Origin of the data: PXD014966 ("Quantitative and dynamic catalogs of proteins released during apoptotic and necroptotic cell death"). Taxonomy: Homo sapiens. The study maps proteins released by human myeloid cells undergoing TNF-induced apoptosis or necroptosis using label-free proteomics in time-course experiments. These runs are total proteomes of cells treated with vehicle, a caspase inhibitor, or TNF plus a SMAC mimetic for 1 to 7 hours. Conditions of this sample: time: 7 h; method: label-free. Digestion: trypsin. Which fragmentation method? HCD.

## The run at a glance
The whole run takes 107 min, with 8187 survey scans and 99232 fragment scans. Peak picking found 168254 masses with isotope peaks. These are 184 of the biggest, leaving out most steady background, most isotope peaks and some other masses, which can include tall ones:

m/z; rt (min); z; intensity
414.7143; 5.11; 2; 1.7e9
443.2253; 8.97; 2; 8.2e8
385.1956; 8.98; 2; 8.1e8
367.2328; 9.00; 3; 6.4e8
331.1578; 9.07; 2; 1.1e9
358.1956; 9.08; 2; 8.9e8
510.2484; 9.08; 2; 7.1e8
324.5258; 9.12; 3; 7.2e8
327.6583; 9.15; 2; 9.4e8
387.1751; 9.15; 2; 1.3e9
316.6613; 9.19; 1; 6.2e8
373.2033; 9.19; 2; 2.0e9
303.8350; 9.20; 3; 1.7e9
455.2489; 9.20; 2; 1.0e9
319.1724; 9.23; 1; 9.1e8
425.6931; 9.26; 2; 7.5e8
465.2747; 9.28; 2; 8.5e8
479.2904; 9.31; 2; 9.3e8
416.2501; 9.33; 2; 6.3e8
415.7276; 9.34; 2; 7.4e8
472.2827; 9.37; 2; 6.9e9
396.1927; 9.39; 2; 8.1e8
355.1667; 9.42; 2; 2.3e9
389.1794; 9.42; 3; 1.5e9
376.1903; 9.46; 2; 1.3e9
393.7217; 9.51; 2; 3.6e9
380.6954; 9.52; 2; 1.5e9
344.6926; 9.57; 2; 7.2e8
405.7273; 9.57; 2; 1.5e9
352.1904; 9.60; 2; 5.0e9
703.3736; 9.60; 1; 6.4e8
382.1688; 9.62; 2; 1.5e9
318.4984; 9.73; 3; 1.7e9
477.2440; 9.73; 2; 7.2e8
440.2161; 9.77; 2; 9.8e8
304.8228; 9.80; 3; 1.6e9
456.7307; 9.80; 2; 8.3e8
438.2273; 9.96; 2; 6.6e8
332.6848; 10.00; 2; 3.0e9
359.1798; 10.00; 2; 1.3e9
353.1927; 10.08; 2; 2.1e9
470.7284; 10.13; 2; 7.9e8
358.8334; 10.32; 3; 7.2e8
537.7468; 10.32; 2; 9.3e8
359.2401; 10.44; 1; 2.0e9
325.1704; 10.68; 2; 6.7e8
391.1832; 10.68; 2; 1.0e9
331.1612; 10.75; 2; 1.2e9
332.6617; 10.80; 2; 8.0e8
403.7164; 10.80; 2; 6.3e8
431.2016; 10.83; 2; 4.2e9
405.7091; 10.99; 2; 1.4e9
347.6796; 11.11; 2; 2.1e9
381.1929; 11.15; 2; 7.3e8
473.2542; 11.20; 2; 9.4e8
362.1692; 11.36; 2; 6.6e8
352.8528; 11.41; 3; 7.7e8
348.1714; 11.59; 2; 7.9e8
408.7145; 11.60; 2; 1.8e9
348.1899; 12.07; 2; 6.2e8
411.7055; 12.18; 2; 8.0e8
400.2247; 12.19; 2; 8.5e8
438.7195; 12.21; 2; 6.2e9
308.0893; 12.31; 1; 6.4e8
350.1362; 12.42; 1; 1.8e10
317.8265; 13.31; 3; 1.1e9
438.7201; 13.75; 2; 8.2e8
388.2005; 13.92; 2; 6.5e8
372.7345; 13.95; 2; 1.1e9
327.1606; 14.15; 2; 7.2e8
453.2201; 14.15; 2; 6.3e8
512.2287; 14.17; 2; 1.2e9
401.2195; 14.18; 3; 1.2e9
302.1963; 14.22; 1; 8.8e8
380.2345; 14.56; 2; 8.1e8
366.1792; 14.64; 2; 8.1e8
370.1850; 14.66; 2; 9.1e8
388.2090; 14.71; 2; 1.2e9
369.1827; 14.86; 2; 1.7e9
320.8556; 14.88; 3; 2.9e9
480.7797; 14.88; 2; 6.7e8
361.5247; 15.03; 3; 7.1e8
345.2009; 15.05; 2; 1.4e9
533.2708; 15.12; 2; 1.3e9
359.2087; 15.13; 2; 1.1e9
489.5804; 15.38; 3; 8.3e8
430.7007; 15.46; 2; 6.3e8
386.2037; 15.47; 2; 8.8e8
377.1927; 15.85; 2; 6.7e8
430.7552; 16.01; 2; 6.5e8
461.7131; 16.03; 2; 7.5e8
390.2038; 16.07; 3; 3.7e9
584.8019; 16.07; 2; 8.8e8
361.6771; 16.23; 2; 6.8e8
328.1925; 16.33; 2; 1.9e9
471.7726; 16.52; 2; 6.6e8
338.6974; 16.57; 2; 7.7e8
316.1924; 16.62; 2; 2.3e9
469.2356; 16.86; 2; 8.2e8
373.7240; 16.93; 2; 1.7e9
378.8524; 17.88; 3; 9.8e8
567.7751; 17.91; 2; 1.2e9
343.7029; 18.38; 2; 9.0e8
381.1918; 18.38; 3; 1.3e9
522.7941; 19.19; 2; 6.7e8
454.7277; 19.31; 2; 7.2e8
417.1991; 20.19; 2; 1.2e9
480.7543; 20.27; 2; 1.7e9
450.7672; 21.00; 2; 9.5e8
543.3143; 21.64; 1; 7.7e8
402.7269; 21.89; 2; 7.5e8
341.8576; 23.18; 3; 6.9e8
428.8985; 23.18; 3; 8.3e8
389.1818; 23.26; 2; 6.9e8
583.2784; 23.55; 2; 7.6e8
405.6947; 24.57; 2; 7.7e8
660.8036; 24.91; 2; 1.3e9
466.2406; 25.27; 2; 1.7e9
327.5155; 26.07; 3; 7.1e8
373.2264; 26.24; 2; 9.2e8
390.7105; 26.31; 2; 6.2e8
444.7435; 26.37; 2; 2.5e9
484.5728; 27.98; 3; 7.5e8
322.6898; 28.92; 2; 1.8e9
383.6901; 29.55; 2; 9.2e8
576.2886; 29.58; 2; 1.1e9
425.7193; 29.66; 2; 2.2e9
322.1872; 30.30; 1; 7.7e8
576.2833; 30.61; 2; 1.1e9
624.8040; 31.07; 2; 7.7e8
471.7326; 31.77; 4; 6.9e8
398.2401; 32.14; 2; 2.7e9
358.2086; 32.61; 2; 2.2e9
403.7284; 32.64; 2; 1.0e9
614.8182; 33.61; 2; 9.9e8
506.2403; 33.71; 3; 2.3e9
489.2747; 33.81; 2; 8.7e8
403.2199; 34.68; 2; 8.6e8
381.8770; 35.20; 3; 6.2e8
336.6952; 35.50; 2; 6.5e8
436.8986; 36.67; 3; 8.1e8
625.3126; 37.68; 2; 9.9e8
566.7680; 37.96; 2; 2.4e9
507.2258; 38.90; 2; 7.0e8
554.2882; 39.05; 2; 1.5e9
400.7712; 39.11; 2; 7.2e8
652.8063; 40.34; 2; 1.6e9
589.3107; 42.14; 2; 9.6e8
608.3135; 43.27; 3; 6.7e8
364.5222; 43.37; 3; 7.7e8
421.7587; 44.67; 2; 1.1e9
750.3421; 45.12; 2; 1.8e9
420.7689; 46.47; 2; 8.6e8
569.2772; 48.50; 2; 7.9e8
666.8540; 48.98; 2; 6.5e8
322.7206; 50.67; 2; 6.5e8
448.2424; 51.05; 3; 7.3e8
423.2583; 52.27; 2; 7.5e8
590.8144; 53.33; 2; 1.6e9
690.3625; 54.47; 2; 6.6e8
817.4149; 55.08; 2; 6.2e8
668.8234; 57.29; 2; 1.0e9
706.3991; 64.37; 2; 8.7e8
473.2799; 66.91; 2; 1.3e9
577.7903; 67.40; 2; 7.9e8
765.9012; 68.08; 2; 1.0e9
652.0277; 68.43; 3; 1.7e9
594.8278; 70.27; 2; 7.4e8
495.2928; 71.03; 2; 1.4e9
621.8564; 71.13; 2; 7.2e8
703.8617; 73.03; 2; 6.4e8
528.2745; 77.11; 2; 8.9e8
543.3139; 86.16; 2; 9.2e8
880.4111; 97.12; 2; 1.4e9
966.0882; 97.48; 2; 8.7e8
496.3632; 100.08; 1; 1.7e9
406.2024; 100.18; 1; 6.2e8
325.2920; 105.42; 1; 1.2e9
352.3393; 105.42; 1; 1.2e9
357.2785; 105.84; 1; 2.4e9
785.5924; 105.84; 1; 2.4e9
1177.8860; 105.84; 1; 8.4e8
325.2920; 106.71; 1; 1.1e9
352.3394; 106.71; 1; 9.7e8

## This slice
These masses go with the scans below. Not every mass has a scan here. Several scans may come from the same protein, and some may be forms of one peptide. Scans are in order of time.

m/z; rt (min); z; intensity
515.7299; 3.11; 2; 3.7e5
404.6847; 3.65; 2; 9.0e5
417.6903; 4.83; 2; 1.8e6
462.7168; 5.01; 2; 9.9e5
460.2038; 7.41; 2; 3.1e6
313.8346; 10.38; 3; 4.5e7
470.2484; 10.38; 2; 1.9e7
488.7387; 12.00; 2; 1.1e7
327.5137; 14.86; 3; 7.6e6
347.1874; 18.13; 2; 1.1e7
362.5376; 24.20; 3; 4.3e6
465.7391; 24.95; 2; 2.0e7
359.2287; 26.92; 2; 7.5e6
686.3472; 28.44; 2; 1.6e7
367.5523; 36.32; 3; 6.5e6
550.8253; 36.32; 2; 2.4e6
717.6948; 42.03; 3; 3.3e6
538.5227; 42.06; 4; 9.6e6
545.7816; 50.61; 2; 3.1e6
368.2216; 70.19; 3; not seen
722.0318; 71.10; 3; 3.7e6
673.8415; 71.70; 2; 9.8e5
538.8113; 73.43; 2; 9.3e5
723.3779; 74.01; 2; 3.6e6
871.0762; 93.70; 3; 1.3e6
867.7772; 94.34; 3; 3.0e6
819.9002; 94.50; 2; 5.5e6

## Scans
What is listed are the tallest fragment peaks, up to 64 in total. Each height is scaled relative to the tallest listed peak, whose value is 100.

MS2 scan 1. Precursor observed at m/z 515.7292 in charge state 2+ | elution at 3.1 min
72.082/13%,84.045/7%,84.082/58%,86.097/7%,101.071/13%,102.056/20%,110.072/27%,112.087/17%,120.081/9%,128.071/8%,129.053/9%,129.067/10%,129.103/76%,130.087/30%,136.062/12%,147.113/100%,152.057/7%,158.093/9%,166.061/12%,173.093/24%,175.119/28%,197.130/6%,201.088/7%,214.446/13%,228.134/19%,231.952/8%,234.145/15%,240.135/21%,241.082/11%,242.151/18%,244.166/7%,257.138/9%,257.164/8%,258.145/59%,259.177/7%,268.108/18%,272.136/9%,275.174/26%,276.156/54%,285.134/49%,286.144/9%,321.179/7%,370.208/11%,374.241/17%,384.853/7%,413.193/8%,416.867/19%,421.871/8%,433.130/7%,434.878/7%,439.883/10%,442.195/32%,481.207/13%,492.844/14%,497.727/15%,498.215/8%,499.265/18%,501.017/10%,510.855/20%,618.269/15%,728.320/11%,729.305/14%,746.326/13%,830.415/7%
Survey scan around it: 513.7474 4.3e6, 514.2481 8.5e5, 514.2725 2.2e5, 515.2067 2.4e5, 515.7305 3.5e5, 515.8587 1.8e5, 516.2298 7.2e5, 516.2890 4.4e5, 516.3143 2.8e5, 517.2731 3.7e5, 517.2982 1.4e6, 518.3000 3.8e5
Top hit: FHQHC[Carbamidomethyl]SSK (firm)
Protein: Serine/threonine-protein kinase A-Raf (ARAF, P10398)
Peak identities:
84.045,Q-NH3 immonium
84.082,K-NH3 immonium
101.071,Q immonium
110.072,H immonium
120.081,F immonium
129.103,y1-H2O
130.087,y1-NH3
147.113,y1
234.145,y2
257.138,a2
285.134,b2
321.179,y3
413.193,b3
442.195,y7^2
481.207,y4
618.269,y5
728.320,y6-H2O
729.305,y6-NH3
746.326,y6

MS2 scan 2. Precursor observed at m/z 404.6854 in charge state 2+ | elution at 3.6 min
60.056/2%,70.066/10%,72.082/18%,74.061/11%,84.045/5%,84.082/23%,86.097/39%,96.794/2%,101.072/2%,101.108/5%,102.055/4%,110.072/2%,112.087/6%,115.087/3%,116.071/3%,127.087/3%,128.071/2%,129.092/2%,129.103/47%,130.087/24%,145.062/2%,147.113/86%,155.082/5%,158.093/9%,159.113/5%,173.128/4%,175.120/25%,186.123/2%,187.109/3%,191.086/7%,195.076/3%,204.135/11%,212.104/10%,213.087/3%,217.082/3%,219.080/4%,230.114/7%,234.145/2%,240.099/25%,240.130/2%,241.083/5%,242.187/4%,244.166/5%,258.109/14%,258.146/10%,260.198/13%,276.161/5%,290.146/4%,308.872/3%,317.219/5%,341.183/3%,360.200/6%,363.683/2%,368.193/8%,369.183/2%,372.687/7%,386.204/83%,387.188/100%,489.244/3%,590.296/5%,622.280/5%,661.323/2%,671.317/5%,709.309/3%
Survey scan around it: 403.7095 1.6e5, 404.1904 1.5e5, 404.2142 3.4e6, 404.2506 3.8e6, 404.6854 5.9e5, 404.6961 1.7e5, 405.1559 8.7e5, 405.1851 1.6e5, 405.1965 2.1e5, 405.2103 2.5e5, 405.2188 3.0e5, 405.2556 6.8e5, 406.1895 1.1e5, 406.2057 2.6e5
Top hit: M[Oxidation]ATEQGR (good)
Protein: Leukotriene A-4 hydrolase (LTA4H, P09960)
Peak identities:
74.061,T immonium
84.045,E-H2O immonium
101.072,Q immonium
102.055,E immonium
112.087,R-NH3 immonium
155.082,b2-CH4SO
158.093,y1-NH3
175.120,y1
191.086,a2
219.080,b2
360.200,y3
372.687,parent-CH4SO^2
489.244,y4
590.296,y5
661.323,y6

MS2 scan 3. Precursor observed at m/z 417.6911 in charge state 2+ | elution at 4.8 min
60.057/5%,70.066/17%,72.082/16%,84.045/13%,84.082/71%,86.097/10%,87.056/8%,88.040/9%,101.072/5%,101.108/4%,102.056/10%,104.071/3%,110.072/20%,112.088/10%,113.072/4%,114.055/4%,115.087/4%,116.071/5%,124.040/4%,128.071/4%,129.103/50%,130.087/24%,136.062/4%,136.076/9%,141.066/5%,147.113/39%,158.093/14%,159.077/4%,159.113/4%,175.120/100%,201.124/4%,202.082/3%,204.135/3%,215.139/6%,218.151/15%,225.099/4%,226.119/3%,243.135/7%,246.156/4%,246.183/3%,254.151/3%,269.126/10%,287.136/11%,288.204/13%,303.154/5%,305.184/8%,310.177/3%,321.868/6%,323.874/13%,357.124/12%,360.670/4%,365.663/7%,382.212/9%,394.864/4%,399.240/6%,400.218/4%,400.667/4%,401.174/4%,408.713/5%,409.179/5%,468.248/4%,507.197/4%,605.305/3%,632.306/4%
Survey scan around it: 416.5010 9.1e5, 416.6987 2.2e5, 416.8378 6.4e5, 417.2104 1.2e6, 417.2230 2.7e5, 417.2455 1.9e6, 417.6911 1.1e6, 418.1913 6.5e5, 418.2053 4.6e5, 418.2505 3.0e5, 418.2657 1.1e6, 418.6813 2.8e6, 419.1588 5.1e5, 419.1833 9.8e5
Top hit: NDHSAYK (firm)
Protein: Cytoplasmic FMR1-interacting protein 1 (CYFIP1, Q7L576) (or a close relative)
Peak identities:
84.082,K-NH3 immonium
87.056,a1
88.040,D immonium
101.108,K immonium
110.072,H immonium
129.103,y1-H2O
130.087,y1-NH3
136.076,Y immonium
147.113,y1
202.082,a2
303.154,y5^2
310.177,y2
360.670,y6^2
409.179,parent-NH3^2
468.248,y4
507.197,b5-H2O
605.305,y5

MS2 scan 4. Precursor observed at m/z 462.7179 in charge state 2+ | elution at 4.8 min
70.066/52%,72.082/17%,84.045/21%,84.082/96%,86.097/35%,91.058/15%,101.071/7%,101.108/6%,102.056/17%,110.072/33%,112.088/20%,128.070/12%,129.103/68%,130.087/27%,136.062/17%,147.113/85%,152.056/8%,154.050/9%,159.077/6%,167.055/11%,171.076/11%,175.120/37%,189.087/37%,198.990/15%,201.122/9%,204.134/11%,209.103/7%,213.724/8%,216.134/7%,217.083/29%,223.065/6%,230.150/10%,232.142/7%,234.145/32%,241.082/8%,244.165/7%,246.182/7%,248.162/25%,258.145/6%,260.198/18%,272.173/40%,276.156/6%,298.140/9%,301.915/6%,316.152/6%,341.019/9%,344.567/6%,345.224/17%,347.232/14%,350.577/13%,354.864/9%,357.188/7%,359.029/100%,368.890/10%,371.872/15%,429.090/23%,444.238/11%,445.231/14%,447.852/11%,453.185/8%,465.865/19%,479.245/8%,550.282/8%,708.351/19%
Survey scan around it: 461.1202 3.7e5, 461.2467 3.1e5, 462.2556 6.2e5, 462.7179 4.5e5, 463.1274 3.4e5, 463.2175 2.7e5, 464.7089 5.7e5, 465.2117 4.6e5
Top hit: SESAASSTGK (firm)
Protein: Telomeric repeat-binding factor 2 (TERF2, Q15554)
Peak identities:
84.045,E-H2O immonium
84.082,K-NH3 immonium
101.108,K immonium
102.056,E immonium
129.103,y1-H2O
130.087,y1-NH3
147.113,y1
189.087,a2
204.134,y2
217.083,b2
479.245,y5
550.282,y6
708.351,y8

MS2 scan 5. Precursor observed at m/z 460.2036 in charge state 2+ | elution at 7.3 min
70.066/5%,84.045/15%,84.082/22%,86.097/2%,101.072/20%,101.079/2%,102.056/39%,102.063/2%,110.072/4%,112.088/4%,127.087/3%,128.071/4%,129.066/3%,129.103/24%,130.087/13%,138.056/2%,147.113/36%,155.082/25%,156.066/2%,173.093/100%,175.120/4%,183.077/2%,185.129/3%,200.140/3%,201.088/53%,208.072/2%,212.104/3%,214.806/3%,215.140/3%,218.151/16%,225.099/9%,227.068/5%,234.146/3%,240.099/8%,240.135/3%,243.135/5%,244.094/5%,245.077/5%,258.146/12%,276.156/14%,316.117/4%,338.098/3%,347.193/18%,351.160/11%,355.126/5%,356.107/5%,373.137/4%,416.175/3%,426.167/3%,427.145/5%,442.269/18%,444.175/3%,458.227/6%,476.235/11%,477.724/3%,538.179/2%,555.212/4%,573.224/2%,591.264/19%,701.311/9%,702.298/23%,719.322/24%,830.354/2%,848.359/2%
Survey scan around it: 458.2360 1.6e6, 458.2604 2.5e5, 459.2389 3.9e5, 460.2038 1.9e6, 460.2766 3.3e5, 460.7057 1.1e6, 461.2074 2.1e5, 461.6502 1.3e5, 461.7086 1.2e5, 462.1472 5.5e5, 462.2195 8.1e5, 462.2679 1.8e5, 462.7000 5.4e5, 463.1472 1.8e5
Top hit: AEQDEAEK (firm)
Protein: Ribosome biogenesis regulatory protein homolog (RRS1, Q15050)
Peak identities:
84.045,E-H2O immonium
84.082,K-NH3 immonium
101.072,Q immonium
102.056,E immonium
129.103,y1-H2O
130.087,y1-NH3
147.113,y1
173.093,a2
183.077,b2-H2O
201.088,b2
227.068,int. DE-H2O
244.094,int. QD
245.077,int. DE
258.146,y2-H2O
276.156,y2
316.117,int. DEA
347.193,y3
351.160,y6-H2O^2
355.126,int. EQD-H2O
373.137,int. EQD
416.175,y7-NH3^2
426.167,b4-H2O
427.145,b4-NH3
444.175,b4
458.227,y4-H2O
476.235,y4
555.212,b5-H2O
591.264,y5
701.311,y6-H2O
702.298,y6-NH3
719.322,y6
830.354,y7-H2O
848.359,y7

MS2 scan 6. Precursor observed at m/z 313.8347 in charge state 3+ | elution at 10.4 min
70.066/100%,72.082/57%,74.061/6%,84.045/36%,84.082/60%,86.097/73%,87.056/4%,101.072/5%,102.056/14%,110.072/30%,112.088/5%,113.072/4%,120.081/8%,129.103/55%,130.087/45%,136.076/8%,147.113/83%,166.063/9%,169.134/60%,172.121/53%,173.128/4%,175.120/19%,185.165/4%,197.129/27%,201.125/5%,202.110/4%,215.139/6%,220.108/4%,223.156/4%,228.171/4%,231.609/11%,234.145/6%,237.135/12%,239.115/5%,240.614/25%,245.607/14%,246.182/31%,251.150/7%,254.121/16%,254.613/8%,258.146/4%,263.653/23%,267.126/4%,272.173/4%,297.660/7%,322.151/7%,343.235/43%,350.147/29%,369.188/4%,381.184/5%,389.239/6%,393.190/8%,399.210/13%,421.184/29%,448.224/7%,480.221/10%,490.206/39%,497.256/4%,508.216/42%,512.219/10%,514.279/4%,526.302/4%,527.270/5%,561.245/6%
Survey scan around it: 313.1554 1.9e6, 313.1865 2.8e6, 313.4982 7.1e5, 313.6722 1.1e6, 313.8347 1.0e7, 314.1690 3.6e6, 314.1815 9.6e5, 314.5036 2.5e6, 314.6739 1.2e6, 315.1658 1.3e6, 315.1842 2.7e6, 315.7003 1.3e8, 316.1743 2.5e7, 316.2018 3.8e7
Top hit: ETHASAPVK (good)
Protein: Hexokinase-2 (HK2, P52789)
Peak identities:
70.066,P immonium
72.082,V immonium
74.061,y1^2
84.045,E-H2O immonium
84.082,K-NH3 immonium
102.056,a1
110.072,H immonium
129.103,y1-H2O
130.087,y1-NH3
147.113,y1
169.134,int. PV-CO
172.121,y3^2
197.129,int. PV
228.171,y2-H2O
239.115,int. TH
246.182,y2
254.613,b5-H2O^2
343.235,y3
350.147,b3-H2O
421.184,b4-H2O
508.216,b5-H2O

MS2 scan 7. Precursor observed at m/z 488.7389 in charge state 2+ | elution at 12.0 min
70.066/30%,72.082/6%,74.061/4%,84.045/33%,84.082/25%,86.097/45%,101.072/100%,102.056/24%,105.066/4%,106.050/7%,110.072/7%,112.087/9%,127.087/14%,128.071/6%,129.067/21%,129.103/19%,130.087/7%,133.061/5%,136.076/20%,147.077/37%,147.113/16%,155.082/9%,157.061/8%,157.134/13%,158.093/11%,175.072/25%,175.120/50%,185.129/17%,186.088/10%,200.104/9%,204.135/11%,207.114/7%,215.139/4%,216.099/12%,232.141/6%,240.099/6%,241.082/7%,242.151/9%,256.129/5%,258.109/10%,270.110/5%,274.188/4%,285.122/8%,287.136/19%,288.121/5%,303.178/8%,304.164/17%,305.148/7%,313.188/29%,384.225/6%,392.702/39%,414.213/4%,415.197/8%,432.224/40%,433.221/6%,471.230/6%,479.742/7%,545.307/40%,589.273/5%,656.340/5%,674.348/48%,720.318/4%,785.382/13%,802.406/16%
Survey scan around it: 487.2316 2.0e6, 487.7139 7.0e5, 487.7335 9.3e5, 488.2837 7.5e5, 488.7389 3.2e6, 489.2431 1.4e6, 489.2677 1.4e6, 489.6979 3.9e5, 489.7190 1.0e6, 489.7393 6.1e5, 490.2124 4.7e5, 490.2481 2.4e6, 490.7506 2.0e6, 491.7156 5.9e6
Top hit: SSQEIQER (firm)
Protein: Opioid growth factor receptor (OGFR, Q9NZT2)
Peak identities:
84.045,E-H2O immonium
86.097,L/I immonium
101.072,Q immonium
102.056,E immonium
112.087,R-NH3 immonium
147.077,a2
157.061,b2-H2O
158.093,y1-NH3
175.072,b2
175.120,y1
216.099,int. SQ
240.099,int. QE-H2O
242.151,int. IQ
258.109,int. QE
285.122,b3-H2O
287.136,y2-NH3
304.164,y2
392.702,y6-H2O^2
414.213,y3-H2O
415.197,y3-NH3
432.224,y3
545.307,y4
656.340,y5-H2O
674.348,y5
785.382,y6-NH3
802.406,y6

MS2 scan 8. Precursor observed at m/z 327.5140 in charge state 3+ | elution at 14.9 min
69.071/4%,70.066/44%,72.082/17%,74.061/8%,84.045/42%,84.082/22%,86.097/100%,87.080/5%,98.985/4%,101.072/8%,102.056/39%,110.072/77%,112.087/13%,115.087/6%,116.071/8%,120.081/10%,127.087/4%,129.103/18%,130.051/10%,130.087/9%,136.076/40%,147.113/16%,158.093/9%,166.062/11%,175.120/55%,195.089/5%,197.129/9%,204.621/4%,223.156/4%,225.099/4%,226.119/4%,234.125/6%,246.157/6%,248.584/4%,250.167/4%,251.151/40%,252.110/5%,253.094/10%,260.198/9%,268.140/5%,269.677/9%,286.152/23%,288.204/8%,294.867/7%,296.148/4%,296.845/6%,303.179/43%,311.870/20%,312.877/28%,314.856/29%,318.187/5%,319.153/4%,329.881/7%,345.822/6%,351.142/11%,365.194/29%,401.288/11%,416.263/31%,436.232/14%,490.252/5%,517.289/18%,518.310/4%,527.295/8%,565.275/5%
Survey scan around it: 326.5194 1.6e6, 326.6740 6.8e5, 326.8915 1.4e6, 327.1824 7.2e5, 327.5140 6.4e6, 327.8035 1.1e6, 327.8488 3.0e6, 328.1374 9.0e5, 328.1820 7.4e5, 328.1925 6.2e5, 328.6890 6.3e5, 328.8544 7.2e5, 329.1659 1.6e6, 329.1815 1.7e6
Top hit: IHNAELQR (firm)
Protein: Aspartate--tRNA ligase, mitochondrial (DARS2, Q6PI48)
Peak identities:
84.045,E-H2O immonium
86.097,L/I immonium
101.072,Q immonium
102.056,E immonium
110.072,H immonium
112.087,R-NH3 immonium
158.093,y1-NH3
175.120,y1
223.156,a2
251.151,b2
252.110,int. HN
286.152,y2-NH3
303.179,y2
365.194,b3
416.263,y3
436.232,b4
527.295,y4-H2O
565.275,b5

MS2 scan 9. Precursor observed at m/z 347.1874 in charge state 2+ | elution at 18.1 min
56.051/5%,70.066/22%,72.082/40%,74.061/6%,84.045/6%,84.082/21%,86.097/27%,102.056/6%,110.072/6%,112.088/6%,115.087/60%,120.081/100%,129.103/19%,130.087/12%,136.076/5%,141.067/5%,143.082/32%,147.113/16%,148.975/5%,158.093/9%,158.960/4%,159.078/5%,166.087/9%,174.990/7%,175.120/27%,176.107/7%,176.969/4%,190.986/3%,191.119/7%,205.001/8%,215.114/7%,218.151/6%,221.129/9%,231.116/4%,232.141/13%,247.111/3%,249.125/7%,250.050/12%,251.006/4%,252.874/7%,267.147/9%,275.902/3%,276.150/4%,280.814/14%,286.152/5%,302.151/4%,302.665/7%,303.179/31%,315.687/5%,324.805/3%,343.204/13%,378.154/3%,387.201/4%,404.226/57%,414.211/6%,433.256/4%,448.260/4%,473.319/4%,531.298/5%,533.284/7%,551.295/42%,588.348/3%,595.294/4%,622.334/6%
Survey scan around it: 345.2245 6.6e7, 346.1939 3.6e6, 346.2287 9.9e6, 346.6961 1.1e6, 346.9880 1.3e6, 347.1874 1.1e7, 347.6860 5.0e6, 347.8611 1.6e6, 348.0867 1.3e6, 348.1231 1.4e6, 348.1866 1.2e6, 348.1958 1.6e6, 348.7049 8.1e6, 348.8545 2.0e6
Top hit: AAFTAGR (firm)
Protein: Enolase-phosphatase E1 (ENOPH1, Q9UHY7)
Peak identities:
74.061,T immonium
112.088,R-NH3 immonium
115.087,a2
120.081,F immonium
143.082,b2
158.093,y1-NH3
175.120,y1
215.114,y2-NH3
221.129,int. FT-CO
231.116,int. FT-H2O
232.141,y2
249.125,int. FT
267.147,y5-H2O^2
276.150,y5^2
286.152,y3-NH3
302.665,y6-H2O^2
303.179,y3
387.201,y4-NH3
404.226,y4
533.284,y5-H2O
551.295,y5
622.334,y6

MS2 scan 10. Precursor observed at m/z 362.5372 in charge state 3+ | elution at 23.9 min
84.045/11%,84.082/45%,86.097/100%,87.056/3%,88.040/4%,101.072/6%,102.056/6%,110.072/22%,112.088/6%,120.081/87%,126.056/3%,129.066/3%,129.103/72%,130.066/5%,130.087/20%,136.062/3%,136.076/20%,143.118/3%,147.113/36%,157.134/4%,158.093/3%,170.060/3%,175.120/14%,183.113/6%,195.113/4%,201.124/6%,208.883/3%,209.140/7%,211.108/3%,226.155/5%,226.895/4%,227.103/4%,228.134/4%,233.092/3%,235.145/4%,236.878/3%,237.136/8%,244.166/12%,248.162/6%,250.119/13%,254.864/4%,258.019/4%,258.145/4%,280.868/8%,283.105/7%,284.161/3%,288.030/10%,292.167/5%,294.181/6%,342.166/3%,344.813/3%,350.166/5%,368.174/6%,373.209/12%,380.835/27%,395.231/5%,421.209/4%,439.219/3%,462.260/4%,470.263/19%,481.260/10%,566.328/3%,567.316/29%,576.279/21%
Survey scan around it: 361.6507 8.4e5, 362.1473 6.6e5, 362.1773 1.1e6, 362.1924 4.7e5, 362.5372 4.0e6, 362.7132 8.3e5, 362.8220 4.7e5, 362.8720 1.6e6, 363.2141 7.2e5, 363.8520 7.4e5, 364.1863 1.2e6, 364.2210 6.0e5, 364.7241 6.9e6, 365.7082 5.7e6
Top hit: LNYKPPPQ[Deamidated]K (firm)
Protein: Rho GDP-dissociation inhibitor 2 (ARHGDIB, P52566)
Peak identities:
84.082,K-NH3 immonium
86.097,L/I immonium
87.056,N immonium
129.103,y1-H2O
130.087,y1-NH3
136.076,Y immonium
147.113,y1
211.108,b2-NH3
228.134,b2
258.145,y2-H2O
284.161,y5^2
292.167,int. PPP
373.209,y3
421.209,int. PPPQ[Deamidated]
470.263,y4
567.316,y5

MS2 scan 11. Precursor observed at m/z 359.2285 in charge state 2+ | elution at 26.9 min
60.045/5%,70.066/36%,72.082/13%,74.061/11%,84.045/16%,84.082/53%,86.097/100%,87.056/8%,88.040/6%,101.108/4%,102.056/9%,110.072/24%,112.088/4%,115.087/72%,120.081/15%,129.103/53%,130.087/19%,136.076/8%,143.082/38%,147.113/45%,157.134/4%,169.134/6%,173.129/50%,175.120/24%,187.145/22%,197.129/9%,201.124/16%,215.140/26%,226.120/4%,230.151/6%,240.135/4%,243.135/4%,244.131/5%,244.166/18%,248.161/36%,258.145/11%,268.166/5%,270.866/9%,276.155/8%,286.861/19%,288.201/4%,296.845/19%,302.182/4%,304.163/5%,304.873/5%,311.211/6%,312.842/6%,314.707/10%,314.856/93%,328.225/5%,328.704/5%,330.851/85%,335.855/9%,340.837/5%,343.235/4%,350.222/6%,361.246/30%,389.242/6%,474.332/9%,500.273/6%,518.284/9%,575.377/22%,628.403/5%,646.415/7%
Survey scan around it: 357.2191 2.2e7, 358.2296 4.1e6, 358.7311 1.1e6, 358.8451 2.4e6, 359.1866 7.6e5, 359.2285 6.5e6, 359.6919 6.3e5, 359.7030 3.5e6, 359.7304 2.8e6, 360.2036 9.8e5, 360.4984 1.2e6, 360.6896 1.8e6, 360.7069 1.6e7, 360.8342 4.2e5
Top hit: AATILTK (firm)
Protein: Condensin complex subunit 2 (NCAPH, Q15003)
Peak identities:
74.061,T immonium
84.082,K-NH3 immonium
86.097,L/I immonium
101.108,K immonium
115.087,a2
129.103,y1-H2O
130.087,y1-NH3
143.082,b2
147.113,y1
226.120,b3-H2O
230.151,y2-H2O
244.131,b3
248.161,y2
314.707,y6-H2O^2
328.225,int. TIL
343.235,y3-H2O
350.222,parent-H2O^2
361.246,y3
474.332,y4
575.377,y5
628.403,y6-H2O
646.415,y6

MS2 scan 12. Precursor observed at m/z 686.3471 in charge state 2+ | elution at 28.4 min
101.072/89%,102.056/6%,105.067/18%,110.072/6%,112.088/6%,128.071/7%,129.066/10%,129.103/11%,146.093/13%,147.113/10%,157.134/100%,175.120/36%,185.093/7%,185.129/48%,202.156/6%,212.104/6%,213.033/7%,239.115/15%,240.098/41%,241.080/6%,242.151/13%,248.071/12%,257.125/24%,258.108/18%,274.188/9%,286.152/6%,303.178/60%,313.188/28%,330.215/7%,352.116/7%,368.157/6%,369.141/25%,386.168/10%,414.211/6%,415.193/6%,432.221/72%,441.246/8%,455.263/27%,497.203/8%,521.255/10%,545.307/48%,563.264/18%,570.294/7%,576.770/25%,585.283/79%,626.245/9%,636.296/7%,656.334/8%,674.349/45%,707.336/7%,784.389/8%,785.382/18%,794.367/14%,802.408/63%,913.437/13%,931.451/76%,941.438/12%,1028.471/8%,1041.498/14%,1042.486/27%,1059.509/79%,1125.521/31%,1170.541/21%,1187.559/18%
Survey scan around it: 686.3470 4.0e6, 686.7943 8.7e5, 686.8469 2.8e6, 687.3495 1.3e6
Top hit: ALQQEQEIEQR (firm)
Protein: Transcriptional repressor p66-alpha (GATAD2A, Q86YP4) (or a close relative)
Peak identities:
101.072,Q immonium
102.056,E immonium
112.088,R-NH3 immonium
157.134,a2
175.120,y1
185.129,b2
240.098,int. QE-H2O
242.151,int. LQ
257.125,int. QQ
258.108,int. QE
286.152,y2-NH3
303.178,y2
313.188,b3
368.157,int. QQE-H2O
386.168,int. QQE
414.211,y3-H2O
415.193,y3-NH3
432.221,y3
441.246,b4
521.255,y8-H2O^2
545.307,y4
570.294,b5
585.283,y9-H2O^2
656.334,y5-H2O
674.349,y5
785.382,y6-NH3
802.408,y6
913.437,y7-H2O
931.451,y7
1041.498,y8-H2O
1042.486,y8-NH3
1059.509,y8
1170.541,y9-NH3
1187.559,y9
Probable co-eluting peptide: SC[Carbamidomethyl]PSFSASSEGTR/2 at m/z 686.79, with b2 248.071, y6 636.296, y7 707.336, y8 794.367, y9 941.438, y10 1028.471, y11 1125.521

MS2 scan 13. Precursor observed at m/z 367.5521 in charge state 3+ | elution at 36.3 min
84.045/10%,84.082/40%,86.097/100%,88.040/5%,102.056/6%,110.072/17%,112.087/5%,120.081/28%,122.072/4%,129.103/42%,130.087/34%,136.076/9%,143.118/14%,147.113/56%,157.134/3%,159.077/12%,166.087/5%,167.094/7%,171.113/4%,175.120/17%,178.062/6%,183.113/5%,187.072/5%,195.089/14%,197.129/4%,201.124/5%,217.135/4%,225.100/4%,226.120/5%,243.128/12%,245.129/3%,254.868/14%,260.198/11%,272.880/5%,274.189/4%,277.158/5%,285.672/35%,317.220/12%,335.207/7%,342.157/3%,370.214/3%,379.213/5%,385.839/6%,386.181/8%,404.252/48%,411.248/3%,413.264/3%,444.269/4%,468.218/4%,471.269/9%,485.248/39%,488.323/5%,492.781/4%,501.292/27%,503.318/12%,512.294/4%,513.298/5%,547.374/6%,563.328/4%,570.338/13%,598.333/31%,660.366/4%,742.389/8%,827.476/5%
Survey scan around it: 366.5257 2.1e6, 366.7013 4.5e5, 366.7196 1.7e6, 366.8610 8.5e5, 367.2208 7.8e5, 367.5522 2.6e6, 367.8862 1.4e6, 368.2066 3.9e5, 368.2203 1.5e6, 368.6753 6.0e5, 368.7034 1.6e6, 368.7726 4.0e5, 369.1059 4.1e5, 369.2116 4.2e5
Top hit: VNRDIVSGLK (firm)
Protein: Rho GDP-dissociation inhibitor 2 (ARHGDIB, P52566)
Peak identities:
84.082,K-NH3 immonium
86.097,L/I immonium
88.040,D immonium
112.087,R-NH3 immonium
129.103,y1-H2O
130.087,y1-NH3
143.118,int. GL-CO
147.113,y1
171.113,int. GL
243.128,b4^2
260.198,y2
317.220,y3
386.181,int. NRD
404.252,y4
444.269,y8^2
468.218,b4-NH3
485.248,b4
492.781,y9-NH3^2
501.292,y9^2
503.318,y5
570.338,a5
598.333,b5

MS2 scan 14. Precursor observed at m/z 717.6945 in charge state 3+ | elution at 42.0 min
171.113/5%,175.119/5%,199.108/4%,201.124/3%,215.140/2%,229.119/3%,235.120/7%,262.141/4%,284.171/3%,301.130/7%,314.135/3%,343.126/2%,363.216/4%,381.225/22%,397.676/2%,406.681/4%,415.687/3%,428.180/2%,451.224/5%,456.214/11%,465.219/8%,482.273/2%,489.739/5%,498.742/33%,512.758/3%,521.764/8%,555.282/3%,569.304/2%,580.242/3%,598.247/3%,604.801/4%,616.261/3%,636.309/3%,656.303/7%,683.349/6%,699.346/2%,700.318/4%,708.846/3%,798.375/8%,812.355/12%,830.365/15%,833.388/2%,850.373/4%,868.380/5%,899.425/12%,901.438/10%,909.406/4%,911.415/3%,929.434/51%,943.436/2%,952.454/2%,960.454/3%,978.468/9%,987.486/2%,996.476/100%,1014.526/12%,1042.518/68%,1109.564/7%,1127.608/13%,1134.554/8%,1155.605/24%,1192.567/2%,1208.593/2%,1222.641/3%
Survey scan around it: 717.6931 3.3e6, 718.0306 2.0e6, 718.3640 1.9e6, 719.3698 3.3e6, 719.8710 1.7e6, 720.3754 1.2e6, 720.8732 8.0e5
Top hit: GTRPEDSSVLIPTDNSTPHK (firm)
Protein: Isoform 2 of Transcription elongation factor SPT6 (SUPT6H, Q7KZ85-2) (or a close relative)
Peak identities:
171.113,int. PT-CO
199.108,int. PT
235.120,int. PH
284.171,y2
314.135,int. PTD
363.216,y3-H2O
381.225,y3
406.681,b8-H2O^2
415.687,b8^2
428.180,int. PTDN
456.214,b9-H2O^2
465.219,b9^2
482.273,y4
489.739,y9-H2O^2
498.742,y9^2
512.758,b10-H2O^2
521.764,b10^2
555.282,y10^2
569.304,y5
616.261,int. PTDNST
656.303,b6
683.349,y6
798.375,y7
812.355,b8-H2O
830.365,b8
899.425,y8
901.438,a9
911.415,b9-H2O
929.434,b9
978.468,y9-H2O
996.476,y9
1014.526,a10
1042.518,b10
1109.564,y10
1127.608,a11
1155.605,b11
1222.641,y11

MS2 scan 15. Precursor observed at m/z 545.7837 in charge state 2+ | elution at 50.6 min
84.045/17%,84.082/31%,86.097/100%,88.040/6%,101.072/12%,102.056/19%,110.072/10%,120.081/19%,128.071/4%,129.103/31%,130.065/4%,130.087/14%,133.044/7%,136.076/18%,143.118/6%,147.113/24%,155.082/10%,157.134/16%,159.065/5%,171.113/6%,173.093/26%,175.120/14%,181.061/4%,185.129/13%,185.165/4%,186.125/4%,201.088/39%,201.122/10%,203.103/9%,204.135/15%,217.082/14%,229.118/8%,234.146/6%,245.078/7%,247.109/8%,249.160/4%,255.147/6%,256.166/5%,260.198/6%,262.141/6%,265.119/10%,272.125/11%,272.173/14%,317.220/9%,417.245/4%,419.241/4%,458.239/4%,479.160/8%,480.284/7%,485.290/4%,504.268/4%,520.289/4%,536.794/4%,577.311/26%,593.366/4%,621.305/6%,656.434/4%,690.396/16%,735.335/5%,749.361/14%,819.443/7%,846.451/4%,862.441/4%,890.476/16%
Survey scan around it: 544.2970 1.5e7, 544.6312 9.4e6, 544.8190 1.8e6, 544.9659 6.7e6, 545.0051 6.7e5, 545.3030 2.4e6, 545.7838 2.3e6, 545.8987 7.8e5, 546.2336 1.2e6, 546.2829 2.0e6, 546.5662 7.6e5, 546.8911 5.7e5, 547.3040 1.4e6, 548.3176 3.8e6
Top hit: AEAELGTFPR (good)
Protein: Biogenesis of lysosome-related organelles complex 1 subunit 4 (BLOC1S4, Q9NUP1)
Peak identities:
84.045,E-H2O immonium
86.097,L/I immonium
102.056,E immonium
120.081,F immonium
173.093,a2
175.120,y1
201.088,b2
255.147,y2-NH3
272.125,b3
272.173,y2
419.241,y3
520.289,y4
577.311,y5
690.396,y6
819.443,y7
890.476,y8

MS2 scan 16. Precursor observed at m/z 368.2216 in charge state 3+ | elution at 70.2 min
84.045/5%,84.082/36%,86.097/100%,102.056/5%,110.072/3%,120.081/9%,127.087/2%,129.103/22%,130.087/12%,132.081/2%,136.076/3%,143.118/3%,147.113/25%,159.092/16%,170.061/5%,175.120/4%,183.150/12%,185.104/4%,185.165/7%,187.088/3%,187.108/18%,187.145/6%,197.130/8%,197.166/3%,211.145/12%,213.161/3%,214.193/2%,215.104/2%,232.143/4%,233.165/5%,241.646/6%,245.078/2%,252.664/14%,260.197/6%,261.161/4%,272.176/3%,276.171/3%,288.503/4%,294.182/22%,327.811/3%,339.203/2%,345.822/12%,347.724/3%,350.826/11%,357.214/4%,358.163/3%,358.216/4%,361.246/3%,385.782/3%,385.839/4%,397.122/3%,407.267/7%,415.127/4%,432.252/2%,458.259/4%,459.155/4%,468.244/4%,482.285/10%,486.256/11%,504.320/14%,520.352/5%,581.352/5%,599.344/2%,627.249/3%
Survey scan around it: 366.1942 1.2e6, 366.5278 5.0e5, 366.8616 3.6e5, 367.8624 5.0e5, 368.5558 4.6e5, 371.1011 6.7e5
Top hit: KLDELPIFK (firm)
Protein: Histone-lysine N-methyltransferase SETD2 (SETD2, Q9BYW2)
Peak identities:
84.045,E-H2O immonium
84.082,K-NH3 immonium
86.097,L/I immonium
102.056,E immonium
120.081,F immonium
129.103,y1-H2O
130.087,y1-NH3
147.113,y1
183.150,int. LP-CO
211.145,int. LP
214.193,a2
233.165,int. IF-CO
245.078,int. DE
252.664,y4^2
261.161,int. IF
276.171,y2-H2O
294.182,y2
339.203,b3-H2O
357.214,b3
358.163,int. LDE
358.216,int. PIF
407.267,y3
458.259,a4
468.244,b4-H2O
486.256,b4
504.320,y4
599.344,b5

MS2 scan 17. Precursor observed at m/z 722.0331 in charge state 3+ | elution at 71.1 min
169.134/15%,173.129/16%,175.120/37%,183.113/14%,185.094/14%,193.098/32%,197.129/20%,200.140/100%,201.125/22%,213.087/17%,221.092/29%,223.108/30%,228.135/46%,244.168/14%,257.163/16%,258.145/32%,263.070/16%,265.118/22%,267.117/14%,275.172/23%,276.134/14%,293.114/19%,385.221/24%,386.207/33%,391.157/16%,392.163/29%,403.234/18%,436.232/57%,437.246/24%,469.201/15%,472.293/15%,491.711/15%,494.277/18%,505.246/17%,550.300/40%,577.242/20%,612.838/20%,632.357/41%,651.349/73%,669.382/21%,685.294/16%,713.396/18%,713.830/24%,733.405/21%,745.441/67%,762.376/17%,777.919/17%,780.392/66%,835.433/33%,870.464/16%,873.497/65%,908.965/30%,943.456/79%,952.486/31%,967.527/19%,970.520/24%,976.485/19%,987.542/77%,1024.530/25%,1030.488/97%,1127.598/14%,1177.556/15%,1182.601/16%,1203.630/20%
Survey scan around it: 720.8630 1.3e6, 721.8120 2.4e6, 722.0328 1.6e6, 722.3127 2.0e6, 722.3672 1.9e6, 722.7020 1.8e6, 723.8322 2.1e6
Top hit: NLAHPVIQNFSYETFQQK (firm)
Protein: Telomeric repeat-binding factor 2 (TERF2, Q15554)
Peak identities:
169.134,int. PV-CO
197.129,int. PV
200.140,a2
228.135,b2
257.163,y2-H2O
258.145,y2-NH3
265.118,int. YE-CO
275.172,y2
276.134,int. FQ
293.114,int. YE
385.221,y3-H2O
386.207,y3-NH3
403.234,y3
436.232,b4
494.277,b9^2
505.246,int. TFQQ
550.300,y4
632.357,b6
651.349,y5
745.441,b7
762.376,y6-H2O
780.392,y6
873.497,b8
943.456,y7
970.520,b9-NH3
987.542,b9
1030.488,y8
1177.556,y9
1203.630,b11-H2O

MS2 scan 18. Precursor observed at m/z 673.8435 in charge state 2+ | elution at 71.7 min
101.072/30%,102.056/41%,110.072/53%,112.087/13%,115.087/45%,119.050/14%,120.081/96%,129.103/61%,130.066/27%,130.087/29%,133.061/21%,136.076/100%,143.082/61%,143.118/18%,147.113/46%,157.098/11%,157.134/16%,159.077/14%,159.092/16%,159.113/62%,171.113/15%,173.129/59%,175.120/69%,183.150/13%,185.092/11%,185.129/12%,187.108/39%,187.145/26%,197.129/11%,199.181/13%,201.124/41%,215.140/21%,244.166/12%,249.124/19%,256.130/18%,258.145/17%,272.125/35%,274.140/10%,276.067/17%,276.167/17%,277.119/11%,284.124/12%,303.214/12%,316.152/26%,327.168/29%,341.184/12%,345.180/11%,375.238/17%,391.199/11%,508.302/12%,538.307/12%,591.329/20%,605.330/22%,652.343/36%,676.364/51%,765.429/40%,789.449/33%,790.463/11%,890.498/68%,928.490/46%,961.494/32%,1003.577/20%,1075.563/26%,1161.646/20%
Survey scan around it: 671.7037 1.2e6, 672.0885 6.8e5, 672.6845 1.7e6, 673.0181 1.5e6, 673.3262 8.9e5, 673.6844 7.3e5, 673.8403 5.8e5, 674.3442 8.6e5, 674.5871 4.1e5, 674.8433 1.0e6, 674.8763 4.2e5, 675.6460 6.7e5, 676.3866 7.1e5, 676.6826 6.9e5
Top hit: AAEFYINYVTR (firm)
Protein: Integrator complex subunit 10 (INTS10, Q9NVR2)
Peak identities:
102.056,E immonium
112.087,R-NH3 immonium
115.087,a2
120.081,F immonium
136.076,Y immonium
143.082,b2
175.120,y1
272.125,b3
276.167,y2
375.238,y3
391.199,int. YIN
538.307,y4
652.343,y5
765.429,y6
928.490,y7
1075.563,y8

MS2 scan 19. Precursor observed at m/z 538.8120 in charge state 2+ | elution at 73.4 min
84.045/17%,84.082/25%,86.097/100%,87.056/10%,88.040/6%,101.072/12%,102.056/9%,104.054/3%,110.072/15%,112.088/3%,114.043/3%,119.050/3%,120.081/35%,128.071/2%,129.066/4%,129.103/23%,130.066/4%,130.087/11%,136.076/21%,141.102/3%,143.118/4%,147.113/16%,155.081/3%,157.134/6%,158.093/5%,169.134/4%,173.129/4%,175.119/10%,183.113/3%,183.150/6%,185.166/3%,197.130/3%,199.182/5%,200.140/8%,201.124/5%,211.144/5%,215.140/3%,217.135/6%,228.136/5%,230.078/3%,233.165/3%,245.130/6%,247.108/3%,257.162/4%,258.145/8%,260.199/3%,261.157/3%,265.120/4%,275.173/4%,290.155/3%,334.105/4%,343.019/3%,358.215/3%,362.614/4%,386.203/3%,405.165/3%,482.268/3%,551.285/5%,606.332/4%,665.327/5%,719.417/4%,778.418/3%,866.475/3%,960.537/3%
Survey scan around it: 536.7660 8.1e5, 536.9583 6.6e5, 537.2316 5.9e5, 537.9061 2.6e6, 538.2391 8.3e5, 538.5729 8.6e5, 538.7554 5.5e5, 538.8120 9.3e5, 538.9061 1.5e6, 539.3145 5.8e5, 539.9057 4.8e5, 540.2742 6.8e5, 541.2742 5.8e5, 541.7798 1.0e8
Top hit: LPFIVVM[Oxidation]NK (firm)
Protein: GPN-loop GTPase 1 (GPN1, Q9HCN4)
Peak identities:
84.082,K-NH3 immonium
86.097,L/I immonium
87.056,N immonium
104.054,M immonium
120.081,F immonium
129.103,y1-H2O
130.087,y1-NH3
147.113,y1
183.150,a2
211.144,b2
261.157,y2
358.215,b3
482.268,y8^2
606.332,y5
719.417,y6
866.475,y7

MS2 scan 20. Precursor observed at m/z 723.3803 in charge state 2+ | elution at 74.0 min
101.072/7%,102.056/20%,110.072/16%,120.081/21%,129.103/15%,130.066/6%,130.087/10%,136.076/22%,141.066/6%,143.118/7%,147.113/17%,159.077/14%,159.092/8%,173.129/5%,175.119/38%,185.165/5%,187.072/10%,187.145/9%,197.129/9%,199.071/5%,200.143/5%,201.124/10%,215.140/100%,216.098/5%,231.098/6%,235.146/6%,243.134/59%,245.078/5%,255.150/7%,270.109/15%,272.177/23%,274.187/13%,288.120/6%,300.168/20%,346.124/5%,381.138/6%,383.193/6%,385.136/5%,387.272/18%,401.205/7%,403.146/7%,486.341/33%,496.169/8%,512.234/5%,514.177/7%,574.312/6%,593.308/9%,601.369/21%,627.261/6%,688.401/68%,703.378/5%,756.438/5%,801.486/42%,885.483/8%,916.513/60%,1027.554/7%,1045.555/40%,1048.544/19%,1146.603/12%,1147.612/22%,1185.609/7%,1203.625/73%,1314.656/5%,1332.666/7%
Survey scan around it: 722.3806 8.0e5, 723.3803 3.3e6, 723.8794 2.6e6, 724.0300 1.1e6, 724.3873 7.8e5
Top hit: LEGTEDLSDVLVR (firm)
Protein: Condensin complex subunit 2 (NCAPH, Q15003)
Peak identities:
102.056,E immonium
141.066,int. GT-H2O
159.077,int. GT
173.129,int. LS-CO
175.119,y1
187.072,int. EG
201.124,int. LS
215.140,a2
231.098,int. TE
243.134,b2
245.078,int. ED
270.109,int. EGT-H2O
274.187,y2
288.120,int. EGT
346.124,int. TED
383.193,b4-H2O
387.272,y3
401.205,b4
403.146,int. GTED
486.341,y4
512.234,b5-H2O
593.308,y11-H2O^2
601.369,y5
627.261,b6-H2O
688.401,y6
801.486,y7
916.513,y8
1027.554,y9-H2O
1045.555,y9
1146.603,y10
1185.609,y11-H2O
1203.625,y11
1314.656,y12-H2O
1332.666,y12

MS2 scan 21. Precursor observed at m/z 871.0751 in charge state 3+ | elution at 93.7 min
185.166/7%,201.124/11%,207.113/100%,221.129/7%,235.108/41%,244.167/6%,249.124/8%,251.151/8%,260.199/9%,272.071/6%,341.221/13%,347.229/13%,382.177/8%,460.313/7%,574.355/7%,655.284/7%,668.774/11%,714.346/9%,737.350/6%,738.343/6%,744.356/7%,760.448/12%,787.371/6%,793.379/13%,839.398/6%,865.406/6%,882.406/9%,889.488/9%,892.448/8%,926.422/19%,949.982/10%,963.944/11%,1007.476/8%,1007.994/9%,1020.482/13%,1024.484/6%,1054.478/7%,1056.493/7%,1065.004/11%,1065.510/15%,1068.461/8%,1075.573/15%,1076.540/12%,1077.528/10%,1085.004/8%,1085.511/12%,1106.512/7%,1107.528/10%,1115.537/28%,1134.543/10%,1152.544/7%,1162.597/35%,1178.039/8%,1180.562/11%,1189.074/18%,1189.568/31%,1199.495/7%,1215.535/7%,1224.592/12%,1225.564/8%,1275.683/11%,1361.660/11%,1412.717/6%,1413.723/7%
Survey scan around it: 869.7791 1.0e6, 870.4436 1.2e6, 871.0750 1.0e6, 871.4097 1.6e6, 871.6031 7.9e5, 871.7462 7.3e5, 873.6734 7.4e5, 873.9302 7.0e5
Top hit: SFFTDDDKQDHLSWEWNLSIK (firm)
Protein: Rho GDP-dissociation inhibitor 2 (ARHGDIB, P52566)
Peak identities:
201.124,int. LS
207.113,a2
221.129,int. FT-CO
235.108,b2
249.124,int. FT
251.151,int. HL
260.199,y2
347.229,y3
382.177,b3
460.313,y4
574.355,y5
668.774,b11^2
760.448,y6
865.406,parent-NH3^3
889.488,y7
892.448,y14^2
949.982,y15^2
1007.476,y16^2
1056.493,y17-NH3^2
1065.004,y17^2
1065.510,y17^2 M+1
1075.573,y8
1106.512,y18-H2O^2
1115.537,y18^2
1162.597,y9
1180.562,y19-NH3^2
1189.074,y19^2
1189.568,y19^2 M+1
1199.495,b10
1275.683,y10
1412.717,y11
1413.723,y11 M+1

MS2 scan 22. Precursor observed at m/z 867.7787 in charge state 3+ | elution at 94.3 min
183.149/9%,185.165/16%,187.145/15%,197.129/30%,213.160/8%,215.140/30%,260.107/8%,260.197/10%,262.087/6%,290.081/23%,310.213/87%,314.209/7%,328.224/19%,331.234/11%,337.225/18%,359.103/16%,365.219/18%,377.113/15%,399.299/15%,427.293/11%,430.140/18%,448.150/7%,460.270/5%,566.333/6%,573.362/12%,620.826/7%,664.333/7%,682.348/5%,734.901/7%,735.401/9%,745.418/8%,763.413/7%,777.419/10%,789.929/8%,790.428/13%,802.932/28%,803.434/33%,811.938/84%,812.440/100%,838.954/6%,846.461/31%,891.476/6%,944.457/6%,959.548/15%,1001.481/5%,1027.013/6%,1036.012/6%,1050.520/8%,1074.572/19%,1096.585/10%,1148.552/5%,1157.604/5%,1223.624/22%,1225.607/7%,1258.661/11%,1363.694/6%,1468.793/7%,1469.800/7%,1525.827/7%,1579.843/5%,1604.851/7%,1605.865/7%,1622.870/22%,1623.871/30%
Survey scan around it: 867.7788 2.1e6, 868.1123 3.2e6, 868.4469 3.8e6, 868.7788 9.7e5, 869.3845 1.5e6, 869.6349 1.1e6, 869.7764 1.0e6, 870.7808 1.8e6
Top hit: LTLVC[Carbamidomethyl]ESAPGPITM[Carbamidomethyl]DLTGDLEALK (fair)
Protein: Rho GDP-dissociation inhibitor 2 (ARHGDIB, P52566), if the peptide is right
Peak identities:
187.145,a2
197.129,b2-H2O
215.140,b2
260.197,y2
310.213,b3-H2O
314.209,y3-NH3
328.224,b3
331.234,y3
359.103,int. C[Carbamidomethyl]ES-H2O
365.219,int. PGPI
377.113,int. C[Carbamidomethyl]ES
399.299,a4
427.293,b4
448.150,int. C[Carbamidomethyl]ESA
460.270,y4
573.362,y5
682.348,y12^2
745.418,y7
846.461,y8
959.548,y9
1074.572,y10
1363.694,y12

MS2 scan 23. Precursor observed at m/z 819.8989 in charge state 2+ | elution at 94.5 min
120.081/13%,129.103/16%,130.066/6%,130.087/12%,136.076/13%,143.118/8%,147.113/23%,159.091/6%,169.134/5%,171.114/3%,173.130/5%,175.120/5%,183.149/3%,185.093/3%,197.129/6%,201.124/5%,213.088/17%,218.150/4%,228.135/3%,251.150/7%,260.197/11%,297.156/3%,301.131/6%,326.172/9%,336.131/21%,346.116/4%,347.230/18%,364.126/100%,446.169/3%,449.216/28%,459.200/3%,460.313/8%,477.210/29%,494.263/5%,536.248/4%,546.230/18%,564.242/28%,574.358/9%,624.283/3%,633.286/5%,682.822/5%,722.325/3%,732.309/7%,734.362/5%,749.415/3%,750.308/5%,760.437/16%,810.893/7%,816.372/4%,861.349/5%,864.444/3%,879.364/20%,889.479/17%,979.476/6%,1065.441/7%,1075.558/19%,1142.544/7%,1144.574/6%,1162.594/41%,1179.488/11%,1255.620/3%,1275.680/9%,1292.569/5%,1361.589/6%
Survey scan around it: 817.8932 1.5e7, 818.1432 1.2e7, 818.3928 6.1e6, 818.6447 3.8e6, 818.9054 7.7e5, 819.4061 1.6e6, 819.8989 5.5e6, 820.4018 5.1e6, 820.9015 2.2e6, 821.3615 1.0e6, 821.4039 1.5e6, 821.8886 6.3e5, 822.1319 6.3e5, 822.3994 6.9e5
Relative to scan 21, the neutral mass is about 972.42 Da lighter. Recurring here: scan 21's y3, y4, y5, y6, y7, y8, y9 and y10.
Top hit: [Gln->pyro-Glu]-QDHLSWEWNLSIK (firm)
Protein: Rho GDP-dissociation inhibitor 2 (ARHGDIB, P52566)
Peak identities:
129.103,y1-H2O
130.087,y1-NH3
147.113,y1
159.091,W immonium
173.130,int. LS-CO
201.124,int. LS
228.135,int. NL
251.150,int. HL
260.197,y2
301.131,int. WN
336.131,a3
346.116,b3-H2O
347.230,y3
364.126,b3
449.216,a4
459.200,b4-H2O
460.313,y4
477.210,b4
536.248,a5
546.230,b5-H2O
564.242,b5
574.358,y5
732.309,b6-H2O
760.437,y6
810.893,parent-H2O^2
861.349,b7-H2O
879.364,b7
889.479,y7
1065.441,b8
1075.558,y8
1144.574,y9-H2O
1162.594,y9
1179.488,b9
1275.680,y10
1292.569,b10
1361.589,b11-H2O

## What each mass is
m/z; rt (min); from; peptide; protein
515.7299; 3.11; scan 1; FHQHC[Carbamidomethyl]SSK; ARAF
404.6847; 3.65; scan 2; M[Oxidation]ATEQGR; LTA4H
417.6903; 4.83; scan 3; NDHSAYK; CYFIP1 (or a close relative)
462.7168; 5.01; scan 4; SESAASSTGK; TERF2
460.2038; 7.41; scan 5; AEQDEAEK; RRS1
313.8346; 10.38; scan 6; ETHASAPVK; HK2
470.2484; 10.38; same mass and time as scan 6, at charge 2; ETHASAPVK; HK2
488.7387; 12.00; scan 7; SSQEIQER; OGFR
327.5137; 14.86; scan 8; IHNAELQR; DARS2
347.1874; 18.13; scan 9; AAFTAGR; ENOPH1
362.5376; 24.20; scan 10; LNYKPPPQ[Deamidated]K; ARHGDIB
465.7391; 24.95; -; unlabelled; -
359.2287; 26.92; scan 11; AATILTK; NCAPH
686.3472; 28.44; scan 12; ALQQEQEIEQR; GATAD2A (or a close relative)
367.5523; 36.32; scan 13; VNRDIVSGLK; ARHGDIB
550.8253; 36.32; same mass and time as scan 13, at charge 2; VNRDIVSGLK; ARHGDIB
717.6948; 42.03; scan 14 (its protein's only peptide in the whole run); GTRPEDSSVLIPTDNSTPHK; SUPT6H (or a close relative) (rests on one peptide)
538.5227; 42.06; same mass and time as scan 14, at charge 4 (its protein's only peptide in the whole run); GTRPEDSSVLIPTDNSTPHK; SUPT6H (or a close relative) (rests on one peptide)
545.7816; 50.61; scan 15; AEAELGTFPR; BLOC1S4
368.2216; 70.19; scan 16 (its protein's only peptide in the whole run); KLDELPIFK; SETD2 (rests on one peptide)
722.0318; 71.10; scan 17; NLAHPVIQNFSYETFQQK; TERF2
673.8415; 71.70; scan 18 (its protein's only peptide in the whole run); AAEFYINYVTR; INTS10 (rests on one peptide)
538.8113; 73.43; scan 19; LPFIVVM[Oxidation]NK; GPN1
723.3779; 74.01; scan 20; LEGTEDLSDVLVR; NCAPH
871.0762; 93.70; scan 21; SFFTDDDKQDHLSWEWNLSIK; ARHGDIB
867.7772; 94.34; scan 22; LTLVC[Carbamidomethyl]ESAPGPITM[Carbamidomethyl]DLTGDLEALK (uncertain); ARHGDIB, if the peptide is right
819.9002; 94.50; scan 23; [Gln->pyro-Glu]-QDHLSWEWNLSIK; ARHGDIB

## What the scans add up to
- Scans 4 and 17: 2 peptides of Telomeric repeat-binding factor 2 (TERF2, Q15554). These scans cover residues 245-262 and 288-297 of its 542 residues.
- Scans 10, 13, 21 and 23: 4 peptides of Rho GDP-dissociation inhibitor 2 (ARHGDIB, P52566). These scans cover residues 22-30, 115-124 and 176-196 of its 201 residues. Scan 22 may belong here too.
- Scans 11 and 20: 2 peptides of Condensin complex subunit 2 (NCAPH, Q15003). These scans cover residues 489-495 and 726-738 of its 741 residues.